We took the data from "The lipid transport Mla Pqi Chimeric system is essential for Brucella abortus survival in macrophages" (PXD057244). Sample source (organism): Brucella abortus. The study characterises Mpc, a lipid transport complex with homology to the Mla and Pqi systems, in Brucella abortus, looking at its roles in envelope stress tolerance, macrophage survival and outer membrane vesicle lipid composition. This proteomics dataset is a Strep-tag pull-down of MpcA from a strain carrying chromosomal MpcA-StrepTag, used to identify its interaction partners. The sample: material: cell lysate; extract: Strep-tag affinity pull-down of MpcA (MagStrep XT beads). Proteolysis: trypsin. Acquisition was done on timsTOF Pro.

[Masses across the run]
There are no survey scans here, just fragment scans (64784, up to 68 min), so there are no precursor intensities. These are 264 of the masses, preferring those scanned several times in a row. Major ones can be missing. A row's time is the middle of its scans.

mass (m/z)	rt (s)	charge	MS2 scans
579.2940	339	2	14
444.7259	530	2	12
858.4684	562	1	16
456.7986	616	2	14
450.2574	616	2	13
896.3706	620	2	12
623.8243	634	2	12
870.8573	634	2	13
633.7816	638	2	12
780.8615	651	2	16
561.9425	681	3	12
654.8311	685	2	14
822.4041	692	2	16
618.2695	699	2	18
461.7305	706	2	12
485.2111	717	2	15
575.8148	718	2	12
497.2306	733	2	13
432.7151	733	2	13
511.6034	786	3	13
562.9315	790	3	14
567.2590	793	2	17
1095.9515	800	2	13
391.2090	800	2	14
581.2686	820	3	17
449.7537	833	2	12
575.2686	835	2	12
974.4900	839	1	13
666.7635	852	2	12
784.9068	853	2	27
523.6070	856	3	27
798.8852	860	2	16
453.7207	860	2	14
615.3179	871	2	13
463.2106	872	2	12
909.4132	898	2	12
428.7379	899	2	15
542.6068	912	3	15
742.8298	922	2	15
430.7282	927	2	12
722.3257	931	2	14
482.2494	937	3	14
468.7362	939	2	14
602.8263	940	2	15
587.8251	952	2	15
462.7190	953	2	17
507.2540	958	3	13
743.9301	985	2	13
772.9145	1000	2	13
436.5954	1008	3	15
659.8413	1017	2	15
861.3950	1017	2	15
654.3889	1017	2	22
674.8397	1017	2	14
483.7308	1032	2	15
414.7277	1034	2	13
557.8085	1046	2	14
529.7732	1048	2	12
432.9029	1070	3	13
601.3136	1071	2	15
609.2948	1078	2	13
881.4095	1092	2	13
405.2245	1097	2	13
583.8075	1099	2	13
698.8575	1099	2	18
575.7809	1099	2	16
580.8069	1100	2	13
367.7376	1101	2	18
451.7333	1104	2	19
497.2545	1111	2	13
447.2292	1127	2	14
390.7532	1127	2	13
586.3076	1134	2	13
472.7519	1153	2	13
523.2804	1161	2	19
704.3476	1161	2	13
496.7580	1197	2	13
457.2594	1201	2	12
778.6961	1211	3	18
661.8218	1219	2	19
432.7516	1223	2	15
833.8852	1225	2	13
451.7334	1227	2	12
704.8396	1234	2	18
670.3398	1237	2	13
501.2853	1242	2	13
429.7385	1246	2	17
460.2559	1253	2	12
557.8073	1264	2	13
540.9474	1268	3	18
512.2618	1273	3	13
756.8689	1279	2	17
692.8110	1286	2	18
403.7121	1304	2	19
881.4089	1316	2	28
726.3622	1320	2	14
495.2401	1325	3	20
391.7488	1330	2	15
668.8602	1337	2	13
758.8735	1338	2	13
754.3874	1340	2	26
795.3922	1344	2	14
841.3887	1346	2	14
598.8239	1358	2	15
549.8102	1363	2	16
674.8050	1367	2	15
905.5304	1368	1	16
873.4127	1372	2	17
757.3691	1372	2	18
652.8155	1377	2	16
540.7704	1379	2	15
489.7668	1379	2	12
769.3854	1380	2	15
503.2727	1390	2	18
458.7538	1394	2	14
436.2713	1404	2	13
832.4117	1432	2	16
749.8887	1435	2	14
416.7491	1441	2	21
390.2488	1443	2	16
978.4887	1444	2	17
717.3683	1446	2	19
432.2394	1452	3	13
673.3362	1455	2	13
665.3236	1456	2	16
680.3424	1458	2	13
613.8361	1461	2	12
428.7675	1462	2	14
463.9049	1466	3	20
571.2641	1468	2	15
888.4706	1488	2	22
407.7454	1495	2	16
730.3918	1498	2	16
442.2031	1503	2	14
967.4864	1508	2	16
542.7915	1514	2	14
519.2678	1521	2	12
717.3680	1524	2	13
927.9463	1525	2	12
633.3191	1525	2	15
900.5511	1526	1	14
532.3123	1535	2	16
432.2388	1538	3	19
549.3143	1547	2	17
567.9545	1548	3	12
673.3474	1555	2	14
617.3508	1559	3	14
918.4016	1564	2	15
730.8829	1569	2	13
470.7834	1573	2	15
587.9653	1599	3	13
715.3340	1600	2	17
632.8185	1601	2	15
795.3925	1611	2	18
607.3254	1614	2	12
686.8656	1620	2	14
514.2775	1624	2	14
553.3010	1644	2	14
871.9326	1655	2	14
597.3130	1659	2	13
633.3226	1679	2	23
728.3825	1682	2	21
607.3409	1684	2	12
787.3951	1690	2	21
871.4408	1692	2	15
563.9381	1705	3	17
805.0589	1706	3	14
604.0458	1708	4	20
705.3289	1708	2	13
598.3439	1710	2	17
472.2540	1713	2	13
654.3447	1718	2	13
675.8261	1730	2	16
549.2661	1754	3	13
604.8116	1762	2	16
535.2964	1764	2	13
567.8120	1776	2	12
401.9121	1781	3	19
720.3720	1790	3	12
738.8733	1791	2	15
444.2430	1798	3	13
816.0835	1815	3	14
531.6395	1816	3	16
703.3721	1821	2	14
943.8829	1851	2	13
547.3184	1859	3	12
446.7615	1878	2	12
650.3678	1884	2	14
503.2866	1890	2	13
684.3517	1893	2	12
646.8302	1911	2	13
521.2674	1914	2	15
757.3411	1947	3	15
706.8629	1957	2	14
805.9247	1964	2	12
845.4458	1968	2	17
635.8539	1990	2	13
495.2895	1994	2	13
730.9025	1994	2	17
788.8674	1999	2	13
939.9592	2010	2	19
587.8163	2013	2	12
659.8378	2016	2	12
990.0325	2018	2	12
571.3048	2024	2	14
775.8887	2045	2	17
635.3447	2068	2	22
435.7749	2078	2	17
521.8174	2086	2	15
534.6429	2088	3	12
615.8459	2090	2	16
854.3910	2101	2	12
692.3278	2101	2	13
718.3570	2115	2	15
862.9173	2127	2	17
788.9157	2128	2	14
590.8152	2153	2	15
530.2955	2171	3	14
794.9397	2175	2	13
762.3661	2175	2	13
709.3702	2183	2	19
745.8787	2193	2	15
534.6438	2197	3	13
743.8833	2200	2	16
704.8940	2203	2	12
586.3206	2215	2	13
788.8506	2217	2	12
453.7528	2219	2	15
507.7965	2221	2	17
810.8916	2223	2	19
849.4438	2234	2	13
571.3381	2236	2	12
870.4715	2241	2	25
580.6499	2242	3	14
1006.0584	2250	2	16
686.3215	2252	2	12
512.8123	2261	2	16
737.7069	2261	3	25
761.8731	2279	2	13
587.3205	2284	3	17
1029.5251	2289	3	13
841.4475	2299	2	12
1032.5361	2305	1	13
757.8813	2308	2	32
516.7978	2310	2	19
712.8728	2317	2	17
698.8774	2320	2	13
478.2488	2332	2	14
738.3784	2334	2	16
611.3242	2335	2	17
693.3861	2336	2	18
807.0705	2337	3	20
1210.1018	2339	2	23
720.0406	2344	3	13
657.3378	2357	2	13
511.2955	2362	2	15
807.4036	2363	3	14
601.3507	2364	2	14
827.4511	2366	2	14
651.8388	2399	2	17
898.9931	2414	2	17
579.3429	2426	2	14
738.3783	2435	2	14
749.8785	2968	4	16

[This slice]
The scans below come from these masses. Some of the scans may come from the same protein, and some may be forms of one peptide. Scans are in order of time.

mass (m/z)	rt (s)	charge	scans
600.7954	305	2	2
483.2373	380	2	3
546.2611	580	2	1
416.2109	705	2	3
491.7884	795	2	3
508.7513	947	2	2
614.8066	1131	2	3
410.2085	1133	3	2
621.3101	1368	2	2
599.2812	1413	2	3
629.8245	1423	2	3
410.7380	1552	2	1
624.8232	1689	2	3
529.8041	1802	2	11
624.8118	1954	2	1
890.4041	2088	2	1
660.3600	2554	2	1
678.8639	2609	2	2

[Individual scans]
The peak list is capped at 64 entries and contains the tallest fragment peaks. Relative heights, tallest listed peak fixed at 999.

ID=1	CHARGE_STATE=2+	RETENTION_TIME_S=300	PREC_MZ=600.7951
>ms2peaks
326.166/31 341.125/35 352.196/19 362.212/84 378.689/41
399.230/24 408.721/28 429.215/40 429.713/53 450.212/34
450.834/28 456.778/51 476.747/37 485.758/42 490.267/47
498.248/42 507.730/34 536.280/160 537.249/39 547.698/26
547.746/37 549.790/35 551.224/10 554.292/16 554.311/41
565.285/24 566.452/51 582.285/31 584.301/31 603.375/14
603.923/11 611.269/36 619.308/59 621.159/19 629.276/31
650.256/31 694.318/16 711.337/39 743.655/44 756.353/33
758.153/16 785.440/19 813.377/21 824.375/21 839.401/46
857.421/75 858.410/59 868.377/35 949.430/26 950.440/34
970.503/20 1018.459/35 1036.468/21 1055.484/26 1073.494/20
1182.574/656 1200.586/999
Candidate: ETITHEQAGSK (prob. 99%)
Labelled peaks: 536.28 y10(2+), 362.21 y4, 857.42 y8, 619.31 y6, 490.27 y5, 839.40 b7, 485.76 y9(2+), 378.69 y7(2+), 429.22 y8(2+), 711.34 b6, 476.75 y9-H2O(2+), 950.44 b9-NH3, 582.29 b5, 949.43 b9-H2O, 1036.47 b10-H2O, 970.50 y9

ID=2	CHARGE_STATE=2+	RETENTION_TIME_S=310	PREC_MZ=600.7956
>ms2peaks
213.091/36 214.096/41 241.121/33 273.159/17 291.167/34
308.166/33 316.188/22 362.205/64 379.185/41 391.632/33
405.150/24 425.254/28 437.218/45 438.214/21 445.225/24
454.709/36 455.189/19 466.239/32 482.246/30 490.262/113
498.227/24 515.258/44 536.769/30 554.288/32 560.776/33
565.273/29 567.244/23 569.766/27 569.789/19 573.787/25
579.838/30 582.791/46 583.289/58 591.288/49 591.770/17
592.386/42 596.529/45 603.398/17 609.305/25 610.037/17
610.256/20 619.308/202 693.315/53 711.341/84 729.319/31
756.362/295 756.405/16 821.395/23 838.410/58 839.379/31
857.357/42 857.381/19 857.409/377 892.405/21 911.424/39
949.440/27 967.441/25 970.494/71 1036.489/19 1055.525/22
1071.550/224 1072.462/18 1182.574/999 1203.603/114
Same precursor as scan 1 and at about the same time. Recurring here: that scan's b6, y4, y5, y6, y8 and y9.
Candidate: ETITHEQAGSK (prob. 99%)
Labelled peaks: 857.41 y8, 756.36 y7, 1071.55 y10, 619.31 y6, 490.26 y5, 711.34 b6, 970.49 y9, 362.21 y4, 693.32 b6-H2O, 291.17 y3, 839.38 b7, 949.44 b9-H2O, 967.44 b9, 445.23 b4, 316.19 a3, 892.41 b8-H2O, 1036.49 b10-H2O, 273.16 y3-H2O

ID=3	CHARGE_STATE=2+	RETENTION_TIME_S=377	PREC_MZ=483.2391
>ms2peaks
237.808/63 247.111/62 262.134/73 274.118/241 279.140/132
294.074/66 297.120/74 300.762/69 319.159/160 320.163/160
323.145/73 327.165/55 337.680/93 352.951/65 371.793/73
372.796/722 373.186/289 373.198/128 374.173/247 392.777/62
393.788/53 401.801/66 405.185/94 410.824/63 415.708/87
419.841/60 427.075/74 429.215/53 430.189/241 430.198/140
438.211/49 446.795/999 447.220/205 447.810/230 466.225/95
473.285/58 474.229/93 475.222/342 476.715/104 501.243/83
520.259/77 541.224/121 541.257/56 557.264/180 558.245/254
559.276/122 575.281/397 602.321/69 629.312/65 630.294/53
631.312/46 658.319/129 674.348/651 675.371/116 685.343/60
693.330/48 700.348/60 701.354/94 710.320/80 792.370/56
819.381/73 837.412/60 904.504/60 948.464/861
Candidate: QYVQQGDK (prob. 99%)
Labelled peaks: 674.35 y6, 575.28 y5, 373.19 b3-H2O, 374.17 b3-NH3, 274.12 b2-H2O, 430.19 y4-NH3, 447.22 y4, 557.26 y5-H2O, 319.16 y3, 279.14 y5-H2O(2+), 337.68 y6(2+), 474.23 parent-H2O(2+), 501.24 b4-H2O, 837.41 y7, 429.22 y4-H2O, 630.29 b5-NH3

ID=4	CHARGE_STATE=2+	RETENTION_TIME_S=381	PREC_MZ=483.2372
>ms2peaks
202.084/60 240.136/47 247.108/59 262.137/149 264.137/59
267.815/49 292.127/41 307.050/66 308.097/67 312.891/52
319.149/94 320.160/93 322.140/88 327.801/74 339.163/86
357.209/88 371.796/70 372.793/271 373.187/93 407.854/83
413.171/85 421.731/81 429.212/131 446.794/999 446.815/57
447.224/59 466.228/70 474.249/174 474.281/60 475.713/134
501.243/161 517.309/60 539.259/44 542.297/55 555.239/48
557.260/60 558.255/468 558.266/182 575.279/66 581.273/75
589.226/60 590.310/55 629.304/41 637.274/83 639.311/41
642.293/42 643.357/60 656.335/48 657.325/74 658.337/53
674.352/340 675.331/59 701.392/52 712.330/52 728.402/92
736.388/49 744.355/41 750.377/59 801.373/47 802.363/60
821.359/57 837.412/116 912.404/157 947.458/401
Same precursor as scan 3 and at about the same time. The peaks in common include that scan's y4, y5, y6 and y7.
Candidate: QYVQQGDK (prob. 99%)
Labelled peaks: 558.26 y5-NH3, 674.35 y6, 501.24 b4-H2O, 262.14 y2, 429.21 y4-H2O, 837.41 y7, 373.19 b3-H2O, 657.33 y6-NH3, 575.28 y5, 557.26 y5-H2O, 264.14 a2, 447.22 y4, 656.34 y6-H2O, 292.13 b2, 629.30 b5-H2O

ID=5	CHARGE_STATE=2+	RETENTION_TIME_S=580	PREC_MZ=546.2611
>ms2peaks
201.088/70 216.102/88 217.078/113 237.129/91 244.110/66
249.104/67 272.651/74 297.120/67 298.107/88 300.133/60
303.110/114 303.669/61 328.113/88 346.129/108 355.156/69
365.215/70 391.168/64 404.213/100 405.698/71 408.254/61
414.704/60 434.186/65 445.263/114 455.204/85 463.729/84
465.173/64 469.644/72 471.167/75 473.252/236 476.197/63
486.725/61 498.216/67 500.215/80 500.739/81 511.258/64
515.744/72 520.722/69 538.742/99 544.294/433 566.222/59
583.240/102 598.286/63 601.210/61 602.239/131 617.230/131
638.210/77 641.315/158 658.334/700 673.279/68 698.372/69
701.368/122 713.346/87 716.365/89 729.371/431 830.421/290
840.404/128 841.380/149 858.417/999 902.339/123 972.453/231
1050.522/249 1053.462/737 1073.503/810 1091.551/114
Candidate: KIC[+57.0215]AANAENT (prob. 99%)
Labelled peaks: 858.42 b8, 658.33 b6, 544.29 b5, 729.37 b7, 830.42 a8, 473.25 b4, 972.45 b9, 641.32 b6-NH3, 841.38 b8-NH3, 602.24 y6-NH3, 840.40 b8-H2O, 303.11 C[+57.0215]AA internal, 217.08 y2-NH3, 346.13 y3-NH3, 272.65 b5(2+), 201.09 AE internal, 673.28 y7-NH3, 434.19 y4, 486.73 b9(2+)

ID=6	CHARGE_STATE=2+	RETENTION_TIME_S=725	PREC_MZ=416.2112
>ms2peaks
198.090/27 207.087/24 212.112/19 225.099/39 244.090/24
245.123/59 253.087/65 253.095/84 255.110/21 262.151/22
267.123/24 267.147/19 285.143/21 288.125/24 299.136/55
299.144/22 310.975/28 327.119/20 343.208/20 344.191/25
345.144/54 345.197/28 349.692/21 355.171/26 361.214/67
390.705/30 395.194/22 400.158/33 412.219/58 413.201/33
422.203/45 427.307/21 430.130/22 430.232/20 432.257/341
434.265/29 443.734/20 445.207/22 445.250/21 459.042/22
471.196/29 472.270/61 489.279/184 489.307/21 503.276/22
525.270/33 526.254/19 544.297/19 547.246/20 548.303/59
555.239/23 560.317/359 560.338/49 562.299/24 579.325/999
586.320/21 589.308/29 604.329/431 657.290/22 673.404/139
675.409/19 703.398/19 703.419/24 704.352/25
Candidate: DHFAVSR (prob. 99%)
Labelled peaks: 579.33 y5, 432.26 y4, 253.10 b2, 361.21 y3, 245.12 y2-NH3, 225.10 a2, 400.16 b3, 471.20 b4, 344.19 y3-NH3, 562.30 y5-NH3, 262.15 y2, 657.29 b6, 349.69 y6-H2O(2+), 343.21 y3-H2O

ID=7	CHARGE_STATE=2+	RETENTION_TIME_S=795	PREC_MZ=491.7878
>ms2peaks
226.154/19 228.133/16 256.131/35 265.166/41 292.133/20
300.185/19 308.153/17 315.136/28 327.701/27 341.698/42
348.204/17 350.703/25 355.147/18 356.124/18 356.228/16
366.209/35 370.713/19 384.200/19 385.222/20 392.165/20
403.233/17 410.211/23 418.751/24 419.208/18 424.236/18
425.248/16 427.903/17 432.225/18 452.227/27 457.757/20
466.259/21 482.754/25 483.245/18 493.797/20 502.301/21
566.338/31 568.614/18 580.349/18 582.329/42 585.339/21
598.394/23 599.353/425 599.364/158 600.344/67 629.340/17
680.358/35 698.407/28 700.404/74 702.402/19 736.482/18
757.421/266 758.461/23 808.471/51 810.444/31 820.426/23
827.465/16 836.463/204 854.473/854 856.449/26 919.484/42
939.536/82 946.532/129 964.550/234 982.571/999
Candidate: KPGTPVLDR (prob. 99%)
Labelled peaks: 982.57 parent, 854.47 y8, 599.35 y5, 757.42 y7, 836.46 y8-H2O, 700.40 y6, 808.47 b8, 582.33 y5-NH3, 341.70 y6-H2O(2+), 265.17 b3-H2O, 366.21 b4-H2O, 256.13 PGT internal, 350.70 y6(2+), 502.30 y4, 385.22 y3-H2O, 226.15 b2, 580.35 b6, 403.23 y3

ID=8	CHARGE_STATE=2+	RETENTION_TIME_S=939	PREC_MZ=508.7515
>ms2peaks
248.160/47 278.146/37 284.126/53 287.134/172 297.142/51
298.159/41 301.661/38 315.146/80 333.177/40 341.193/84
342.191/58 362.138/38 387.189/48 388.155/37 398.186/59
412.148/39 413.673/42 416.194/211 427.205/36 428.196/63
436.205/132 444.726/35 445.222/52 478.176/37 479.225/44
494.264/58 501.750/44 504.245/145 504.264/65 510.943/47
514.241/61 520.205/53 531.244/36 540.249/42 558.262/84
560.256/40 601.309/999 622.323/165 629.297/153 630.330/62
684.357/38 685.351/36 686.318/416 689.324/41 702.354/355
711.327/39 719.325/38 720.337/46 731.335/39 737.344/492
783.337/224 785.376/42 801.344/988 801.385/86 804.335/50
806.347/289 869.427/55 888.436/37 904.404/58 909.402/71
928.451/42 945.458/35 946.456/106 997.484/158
Candidate: AGWTPYHGK (prob. 99%)
Labelled peaks: 601.31 y5, 702.35 y6, 416.19 b4, 436.21 y7-NH3(2+), 341.19 y3, 315.15 b3, 504.26 y4, 398.19 b4-H2O, 684.36 y6-H2O, 888.44 y7, 444.73 y7(2+), 945.46 y8
Looks chimeric with: DVDGAYM[+15.9949]TK/2 at m/z 508.22, with 248.16 y2, 558.26 y4, 629.30 y5, 686.32 y6, 801.34 y7

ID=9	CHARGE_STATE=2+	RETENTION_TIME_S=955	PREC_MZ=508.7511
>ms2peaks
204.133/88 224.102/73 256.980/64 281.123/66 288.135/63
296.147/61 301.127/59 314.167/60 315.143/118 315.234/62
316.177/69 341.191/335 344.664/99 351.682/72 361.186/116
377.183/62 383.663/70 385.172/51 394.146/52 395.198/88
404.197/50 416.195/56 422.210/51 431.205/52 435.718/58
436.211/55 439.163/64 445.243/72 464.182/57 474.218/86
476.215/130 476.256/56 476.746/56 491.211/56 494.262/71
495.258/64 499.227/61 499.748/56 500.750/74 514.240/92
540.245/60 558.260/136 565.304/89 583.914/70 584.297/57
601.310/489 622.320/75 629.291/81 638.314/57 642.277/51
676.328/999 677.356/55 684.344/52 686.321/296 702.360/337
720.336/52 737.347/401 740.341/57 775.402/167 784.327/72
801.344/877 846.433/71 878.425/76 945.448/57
The same precursor as scan 8 and at about the same time. Recurring here: scan 8's b3, b4, y3, y5, y6 and y8.
Candidate: AGWTPYHGK (prob. 99%)
Labelled peaks: 601.31 y5, 702.36 y6, 341.19 y3, 315.14 b3, 204.13 y2, 351.68 y6(2+), 499.23 TPYH internal, 435.72 y7-H2O(2+), 945.45 y8, 416.20 b4, 499.75 parent-H2O(2+), 436.21 y7-NH3(2+), 684.34 y6-H2O

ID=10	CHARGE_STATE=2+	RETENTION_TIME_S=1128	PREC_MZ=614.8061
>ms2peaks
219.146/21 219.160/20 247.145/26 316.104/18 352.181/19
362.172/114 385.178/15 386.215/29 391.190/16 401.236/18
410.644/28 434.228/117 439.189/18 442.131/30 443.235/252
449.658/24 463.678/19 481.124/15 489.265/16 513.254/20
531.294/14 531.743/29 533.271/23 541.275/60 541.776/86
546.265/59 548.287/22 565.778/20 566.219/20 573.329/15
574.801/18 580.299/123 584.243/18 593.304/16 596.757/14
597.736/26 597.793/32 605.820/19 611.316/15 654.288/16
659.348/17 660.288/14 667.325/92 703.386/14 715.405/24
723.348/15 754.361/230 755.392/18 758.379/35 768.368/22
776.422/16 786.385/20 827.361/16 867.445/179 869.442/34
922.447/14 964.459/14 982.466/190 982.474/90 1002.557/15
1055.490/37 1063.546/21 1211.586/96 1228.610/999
Candidate: FVDLSSHGPNR (prob. 99%)
Labelled peaks: 1228.61 parent, 443.24 y4, 754.36 y7, 982.47 y9, 867.45 y8, 580.30 y5, 434.23 y8(2+), 362.17 b3, 667.33 y6, 541.28 y10(2+), 386.22 y3, 247.15 b2, 768.37 b7-H2O, 219.15 a2, 1063.55 y10-H2O, 786.39 b7, 922.45 b9-H2O, 964.46 y9-H2O

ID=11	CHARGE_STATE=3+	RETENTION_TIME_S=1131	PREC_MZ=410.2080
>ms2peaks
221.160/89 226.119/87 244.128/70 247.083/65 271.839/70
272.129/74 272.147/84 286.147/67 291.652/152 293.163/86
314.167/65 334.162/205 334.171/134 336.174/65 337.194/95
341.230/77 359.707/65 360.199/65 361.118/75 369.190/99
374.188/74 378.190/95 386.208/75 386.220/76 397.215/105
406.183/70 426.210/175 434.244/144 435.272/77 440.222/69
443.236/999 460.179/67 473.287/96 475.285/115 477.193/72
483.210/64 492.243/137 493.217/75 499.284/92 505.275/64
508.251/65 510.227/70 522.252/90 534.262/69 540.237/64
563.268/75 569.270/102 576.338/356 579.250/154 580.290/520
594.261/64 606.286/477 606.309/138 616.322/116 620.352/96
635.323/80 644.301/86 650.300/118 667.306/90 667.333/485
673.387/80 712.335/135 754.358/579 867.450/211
The same neutral mass as scan 10, at another charge and at about the same time. Recurring here: scan 10's y3, y4, y5, y6, y7 and y8.
Candidate: FVDLSSHGPNR (prob. 99%)
Labelled peaks: 443.24 y4, 754.36 y7, 580.29 y5, 667.33 y6, 867.45 y8, 426.21 y4-NH3, 334.17 y6(2+), 650.30 y6-NH3, 369.19 y3-NH3, 386.22 y3, 563.27 y5-NH3, 406.18 HGPN internal

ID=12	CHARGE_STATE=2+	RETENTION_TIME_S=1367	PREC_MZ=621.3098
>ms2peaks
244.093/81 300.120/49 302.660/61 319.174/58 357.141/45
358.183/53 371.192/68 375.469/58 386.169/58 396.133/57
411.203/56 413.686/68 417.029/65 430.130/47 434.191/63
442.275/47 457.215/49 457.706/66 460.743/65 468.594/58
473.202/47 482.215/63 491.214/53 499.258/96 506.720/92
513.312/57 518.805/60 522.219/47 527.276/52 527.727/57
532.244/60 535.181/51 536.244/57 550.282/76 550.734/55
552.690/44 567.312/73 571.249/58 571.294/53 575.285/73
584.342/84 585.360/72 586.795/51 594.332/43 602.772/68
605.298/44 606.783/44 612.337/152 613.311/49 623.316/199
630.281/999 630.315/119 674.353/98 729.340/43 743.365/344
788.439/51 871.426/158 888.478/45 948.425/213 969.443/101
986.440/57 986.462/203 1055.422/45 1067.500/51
Candidate: AALDQLPDDQR (prob. 99%)
Labelled peaks: 630.28 y5, 743.37 y6, 986.46 y8, 871.43 y7, 612.34 b6, 969.44 y8-NH3, 499.26 b5, 584.34 a6, 550.28 y9(2+), 371.19 b4, 1067.50 b10, 594.33 b6-H2O

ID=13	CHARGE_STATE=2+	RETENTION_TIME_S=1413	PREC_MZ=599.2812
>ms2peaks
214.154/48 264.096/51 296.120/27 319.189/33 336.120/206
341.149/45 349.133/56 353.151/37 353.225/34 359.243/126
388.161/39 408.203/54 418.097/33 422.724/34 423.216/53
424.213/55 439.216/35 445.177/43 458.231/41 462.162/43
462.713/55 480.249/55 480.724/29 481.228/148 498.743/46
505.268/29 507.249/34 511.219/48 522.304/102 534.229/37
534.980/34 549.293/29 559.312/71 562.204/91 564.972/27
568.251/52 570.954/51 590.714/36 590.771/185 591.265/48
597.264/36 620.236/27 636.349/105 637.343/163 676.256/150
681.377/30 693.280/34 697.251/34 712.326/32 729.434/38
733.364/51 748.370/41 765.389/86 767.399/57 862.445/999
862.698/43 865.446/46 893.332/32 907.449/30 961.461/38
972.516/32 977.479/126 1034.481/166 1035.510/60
Candidate: YGDPENYALR (prob. 99%)
Labelled peaks: 862.45 y7, 336.12 b3, 590.77 parent-NH3(2+), 1034.48 y9, 676.26 b6, 977.48 y8, 359.24 y3, 636.35 y5, 522.30 y4, 765.39 y6, 423.22 y7-NH3(2+), 341.15 PEN internal, 748.37 y6-NH3, 422.72 y7-H2O(2+), 893.33 b8-NH3, 480.72 y8-NH3(2+)

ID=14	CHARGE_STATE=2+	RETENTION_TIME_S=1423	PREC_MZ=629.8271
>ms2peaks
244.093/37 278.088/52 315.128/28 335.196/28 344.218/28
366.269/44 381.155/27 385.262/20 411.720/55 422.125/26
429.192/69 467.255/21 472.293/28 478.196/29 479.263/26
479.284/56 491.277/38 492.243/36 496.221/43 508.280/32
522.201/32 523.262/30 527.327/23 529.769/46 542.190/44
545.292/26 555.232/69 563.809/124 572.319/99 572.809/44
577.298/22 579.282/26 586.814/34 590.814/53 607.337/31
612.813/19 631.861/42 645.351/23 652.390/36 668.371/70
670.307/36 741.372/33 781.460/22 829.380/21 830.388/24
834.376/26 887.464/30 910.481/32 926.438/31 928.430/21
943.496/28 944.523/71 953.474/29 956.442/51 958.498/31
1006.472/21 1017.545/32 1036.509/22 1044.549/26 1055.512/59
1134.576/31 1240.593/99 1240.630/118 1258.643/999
Candidate: DQAYLHEVVGK (prob. 99%)
Labelled peaks: 1258.64 parent, 563.81 y10-NH3(2+), 572.32 y10(2+), 944.52 y8, 668.37 y6, 429.19 b7(2+), 1055.51 b9, 956.44 b8, 244.09 b2, 508.28 y9(2+), 478.20 b4, 315.13 b3, 781.46 y7

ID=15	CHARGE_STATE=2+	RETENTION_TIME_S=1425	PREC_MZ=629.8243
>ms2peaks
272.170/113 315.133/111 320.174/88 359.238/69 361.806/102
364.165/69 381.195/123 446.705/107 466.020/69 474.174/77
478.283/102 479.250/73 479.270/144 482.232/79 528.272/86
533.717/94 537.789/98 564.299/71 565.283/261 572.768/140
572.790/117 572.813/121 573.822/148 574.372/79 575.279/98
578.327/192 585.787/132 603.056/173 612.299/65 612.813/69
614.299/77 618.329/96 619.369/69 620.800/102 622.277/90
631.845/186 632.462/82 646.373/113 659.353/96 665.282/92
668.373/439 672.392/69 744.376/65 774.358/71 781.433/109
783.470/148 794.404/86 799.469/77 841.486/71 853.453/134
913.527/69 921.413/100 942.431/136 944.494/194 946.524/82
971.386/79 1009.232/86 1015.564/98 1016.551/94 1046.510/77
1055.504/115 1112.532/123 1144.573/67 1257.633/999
The same precursor as scan 14 and at about the same time. Recurring here: scan 14's b3, b9 and y6.
Candidate: DQAYLHEVVGK (prob. 90%)
Labelled peaks: 668.37 y6, 1112.53 b10, 1055.50 b9, 315.13 b3, 1015.56 y9

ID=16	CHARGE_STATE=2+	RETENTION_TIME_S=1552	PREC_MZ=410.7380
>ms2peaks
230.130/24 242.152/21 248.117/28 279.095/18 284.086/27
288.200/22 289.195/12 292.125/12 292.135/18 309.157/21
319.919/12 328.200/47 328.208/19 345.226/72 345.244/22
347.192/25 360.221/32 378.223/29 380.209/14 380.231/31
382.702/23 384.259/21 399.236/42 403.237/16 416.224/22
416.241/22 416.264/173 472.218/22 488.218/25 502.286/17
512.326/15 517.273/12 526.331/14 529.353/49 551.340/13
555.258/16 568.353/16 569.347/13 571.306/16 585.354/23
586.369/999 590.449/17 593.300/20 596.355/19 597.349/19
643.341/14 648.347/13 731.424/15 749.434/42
Candidate: AYGLAGIR (prob. 99%)
Labelled peaks: 586.37 y6, 416.26 y4, 345.23 y3, 529.35 y5, 328.20 y3-NH3, 399.24 y4-NH3, 749.43 y7, 288.20 y2, 242.15 GLA internal, 512.33 y5-NH3, 569.35 y6-NH3

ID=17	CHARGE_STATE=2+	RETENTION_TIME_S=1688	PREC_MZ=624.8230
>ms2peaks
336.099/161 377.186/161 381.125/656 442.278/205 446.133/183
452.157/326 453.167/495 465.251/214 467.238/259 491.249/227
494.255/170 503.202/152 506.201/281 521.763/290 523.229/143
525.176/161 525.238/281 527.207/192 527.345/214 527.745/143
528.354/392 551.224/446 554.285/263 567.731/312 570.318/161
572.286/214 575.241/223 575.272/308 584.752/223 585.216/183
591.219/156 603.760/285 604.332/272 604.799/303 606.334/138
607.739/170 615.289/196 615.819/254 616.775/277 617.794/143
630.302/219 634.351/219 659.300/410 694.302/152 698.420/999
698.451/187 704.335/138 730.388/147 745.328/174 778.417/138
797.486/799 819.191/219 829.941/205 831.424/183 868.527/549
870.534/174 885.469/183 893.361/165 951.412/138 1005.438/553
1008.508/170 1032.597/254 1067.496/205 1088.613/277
Candidate: C[+57.0215]GYAVGNPVAIK (prob. 90%)
Labelled peaks: 698.42 y7, 797.49 y8, 381.13 b3, 868.53 y9, 551.22 b5, 452.16 b4, 1088.61 y11, 615.82 parent-H2O(2+), 527.35 y5, 523.23 a5

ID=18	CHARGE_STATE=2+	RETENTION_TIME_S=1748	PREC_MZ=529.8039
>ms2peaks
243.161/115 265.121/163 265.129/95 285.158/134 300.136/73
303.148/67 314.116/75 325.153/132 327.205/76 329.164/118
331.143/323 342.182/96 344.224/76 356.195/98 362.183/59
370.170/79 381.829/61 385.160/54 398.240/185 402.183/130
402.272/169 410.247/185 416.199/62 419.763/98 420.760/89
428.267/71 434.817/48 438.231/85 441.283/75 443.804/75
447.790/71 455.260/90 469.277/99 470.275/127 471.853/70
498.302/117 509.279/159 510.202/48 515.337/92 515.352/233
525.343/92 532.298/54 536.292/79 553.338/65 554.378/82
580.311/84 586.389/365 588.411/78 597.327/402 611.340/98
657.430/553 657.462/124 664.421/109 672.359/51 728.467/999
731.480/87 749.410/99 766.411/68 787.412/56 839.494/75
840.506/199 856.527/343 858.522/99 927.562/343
Candidate: MAQAAAIAALK (prob. 99%)
Labelled peaks: 728.47 y8, 657.43 y7, 586.39 y6, 856.53 y9, 927.56 y10, 331.14 b3, 515.35 y5, 402.27 y4, 402.18 b4, 327.21 AAAI internal, 314.12 b3-NH3, 839.49 y9-NH3, 303.15 a3

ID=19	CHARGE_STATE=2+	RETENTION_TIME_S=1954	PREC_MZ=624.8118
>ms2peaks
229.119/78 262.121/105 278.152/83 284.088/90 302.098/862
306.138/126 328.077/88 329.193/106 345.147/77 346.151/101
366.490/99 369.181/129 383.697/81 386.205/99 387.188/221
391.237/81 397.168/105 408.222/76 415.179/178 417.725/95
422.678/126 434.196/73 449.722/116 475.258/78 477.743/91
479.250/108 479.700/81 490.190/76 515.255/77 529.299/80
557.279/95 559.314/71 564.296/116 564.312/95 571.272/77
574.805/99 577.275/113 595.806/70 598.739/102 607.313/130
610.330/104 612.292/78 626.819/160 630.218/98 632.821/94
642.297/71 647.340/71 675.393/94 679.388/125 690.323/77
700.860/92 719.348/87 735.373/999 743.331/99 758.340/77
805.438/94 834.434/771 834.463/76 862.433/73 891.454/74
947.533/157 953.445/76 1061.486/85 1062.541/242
Candidate: ADDLVQDTIMK (prob. 99%)
Labelled peaks: 735.37 y6, 302.10 b3, 834.43 y7, 1062.54 y9, 387.19 a4, 415.18 b4, 947.53 y8, 607.31 y5, 397.17 b4-H2O, 417.73 y7(2+), 284.09 b3-H2O, 278.15 y2, 391.24 y3, 229.12 DL internal, 475.26 y4-NH3, 953.45 b9-H2O, 642.30 b6

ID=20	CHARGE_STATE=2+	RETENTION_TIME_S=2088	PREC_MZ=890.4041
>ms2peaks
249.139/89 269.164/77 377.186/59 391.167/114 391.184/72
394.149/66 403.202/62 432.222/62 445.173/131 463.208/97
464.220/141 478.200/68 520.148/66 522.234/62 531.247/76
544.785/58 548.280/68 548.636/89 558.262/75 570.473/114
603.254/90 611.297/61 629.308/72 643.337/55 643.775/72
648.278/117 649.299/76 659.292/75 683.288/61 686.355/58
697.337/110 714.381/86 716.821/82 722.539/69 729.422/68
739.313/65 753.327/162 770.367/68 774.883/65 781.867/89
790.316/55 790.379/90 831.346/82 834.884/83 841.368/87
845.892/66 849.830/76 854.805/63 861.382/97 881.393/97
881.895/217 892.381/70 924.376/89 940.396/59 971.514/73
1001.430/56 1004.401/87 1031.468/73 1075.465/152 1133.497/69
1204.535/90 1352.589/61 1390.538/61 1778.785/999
Candidate: no peptide assigned

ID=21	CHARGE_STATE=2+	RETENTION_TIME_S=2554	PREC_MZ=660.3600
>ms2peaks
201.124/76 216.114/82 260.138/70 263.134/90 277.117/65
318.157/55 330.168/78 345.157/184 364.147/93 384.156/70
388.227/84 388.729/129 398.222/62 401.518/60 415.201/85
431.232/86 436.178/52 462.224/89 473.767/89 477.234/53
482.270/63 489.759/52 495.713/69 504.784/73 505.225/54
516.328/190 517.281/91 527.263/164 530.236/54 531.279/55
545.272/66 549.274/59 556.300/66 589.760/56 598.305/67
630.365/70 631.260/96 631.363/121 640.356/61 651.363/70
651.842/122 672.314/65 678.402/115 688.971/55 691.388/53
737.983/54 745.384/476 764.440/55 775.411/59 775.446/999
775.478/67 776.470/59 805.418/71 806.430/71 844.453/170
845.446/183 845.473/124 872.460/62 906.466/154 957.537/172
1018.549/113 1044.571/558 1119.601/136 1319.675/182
Candidate: TVTGWPVGTFVR (prob. 90%)
Labelled peaks: 775.45 y7, 345.16 TGW internal, 527.26 b5-H2O, 1119.60 y10, 651.84 parent-NH3(2+), 678.40 y6, 1018.55 y9, 517.28 a5, 388.23 y7(2+), 201.12 b2, 651.36 parent-H2O(2+), 545.27 b5
Looks chimeric with: FESLVDDLVQR/2 at m/z 660.84, with 277.12 b2, 477.23 b4, 745.38 y6, 844.45 y7, 957.54 y8, 1044.57 y9

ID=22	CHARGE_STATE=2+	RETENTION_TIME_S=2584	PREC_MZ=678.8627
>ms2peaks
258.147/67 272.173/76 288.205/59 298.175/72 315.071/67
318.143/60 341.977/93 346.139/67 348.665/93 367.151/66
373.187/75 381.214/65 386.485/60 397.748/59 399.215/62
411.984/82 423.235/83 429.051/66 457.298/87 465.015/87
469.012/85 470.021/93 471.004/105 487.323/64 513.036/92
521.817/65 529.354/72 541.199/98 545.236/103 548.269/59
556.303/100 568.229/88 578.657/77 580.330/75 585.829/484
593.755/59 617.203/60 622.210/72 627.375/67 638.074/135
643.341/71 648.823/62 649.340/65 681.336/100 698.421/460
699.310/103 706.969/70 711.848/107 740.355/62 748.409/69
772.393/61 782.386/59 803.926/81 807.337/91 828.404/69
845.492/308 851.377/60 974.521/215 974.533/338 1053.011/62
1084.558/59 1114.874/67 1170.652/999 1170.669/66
Candidate: GEPVEFLEALPR (prob. 99%)
Labelled peaks: 1170.65 y10, 585.83 y10(2+), 698.42 y6, 974.53 y8, 845.49 y7, 272.17 y2, 772.39 b7

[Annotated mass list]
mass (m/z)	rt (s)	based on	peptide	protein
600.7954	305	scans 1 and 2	ETITHEQAGSK	pyrC-1
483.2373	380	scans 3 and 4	QYVQQGDK	histidinol-phosphate transaminase (Q57EA6)
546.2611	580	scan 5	KIC[+57.0215]AANAENT	histidinol-phosphate transaminase (Q57EA6)
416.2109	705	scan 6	DHFAVSR	histidinol-phosphate transaminase (Q57EA6)
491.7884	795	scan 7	KPGTPVLDR	histidinol-phosphate transaminase (Q57EA6)
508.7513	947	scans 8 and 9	AGWTPYHGK	pyrC-1
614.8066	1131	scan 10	FVDLSSHGPNR	pyrC-1
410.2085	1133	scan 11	FVDLSSHGPNR	pyrC-1
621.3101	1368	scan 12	AALDQLPDDQR	RNA polymerase sigma factor (Q57BL9)
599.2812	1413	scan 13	YGDPENYALR	histidinol-phosphate transaminase (Q57EA6)
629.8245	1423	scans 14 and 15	DQAYLHEVVGK	histidinol-phosphate transaminase (Q57EA6)
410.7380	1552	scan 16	AYGLAGIR	histidinol-phosphate transaminase (Q57EA6)
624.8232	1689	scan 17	C[+57.0215]GYAVGNPVAIK	histidinol-phosphate transaminase (Q57EA6)
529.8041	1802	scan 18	MAQAAAIAALK	histidinol-phosphate transaminase (Q57EA6)
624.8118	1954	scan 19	ADDLVQDTIMK	RNA polymerase sigma factor (Q57BL9)
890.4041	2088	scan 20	unknown	-
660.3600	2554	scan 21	TVTGWPVGTFVR	pyrC-1
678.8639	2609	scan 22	GEPVEFLEALPR	pyrC-1

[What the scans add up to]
- Scans 1, 2, 8, 9, 10, 11, 21 and 22: 5 peptides of PyrC-1, dihydroorotase, multifunctional complex type protein (pyrC-1, Q57E74). These scans cover residues 348-358, 385-416 and 432-443 of its 444 residues.
- Scans 3, 4, 5, 6, 7, 13, 14, 15, 16, 17 and 18: 9 peptides of histidinol-phosphate transaminase (BruAb1_0653, Q57EA6). These scans cover residues 64-73, 103-110, 224-243, 250-278, 332-340 and 368-377 of its 377 residues.
- Scans 12 and 19: 2 peptides of RNA polymerase sigma factor (BruAb1_1645, Q57BL9). These scans cover residues 40-50 and 115-125 of its 190 residues.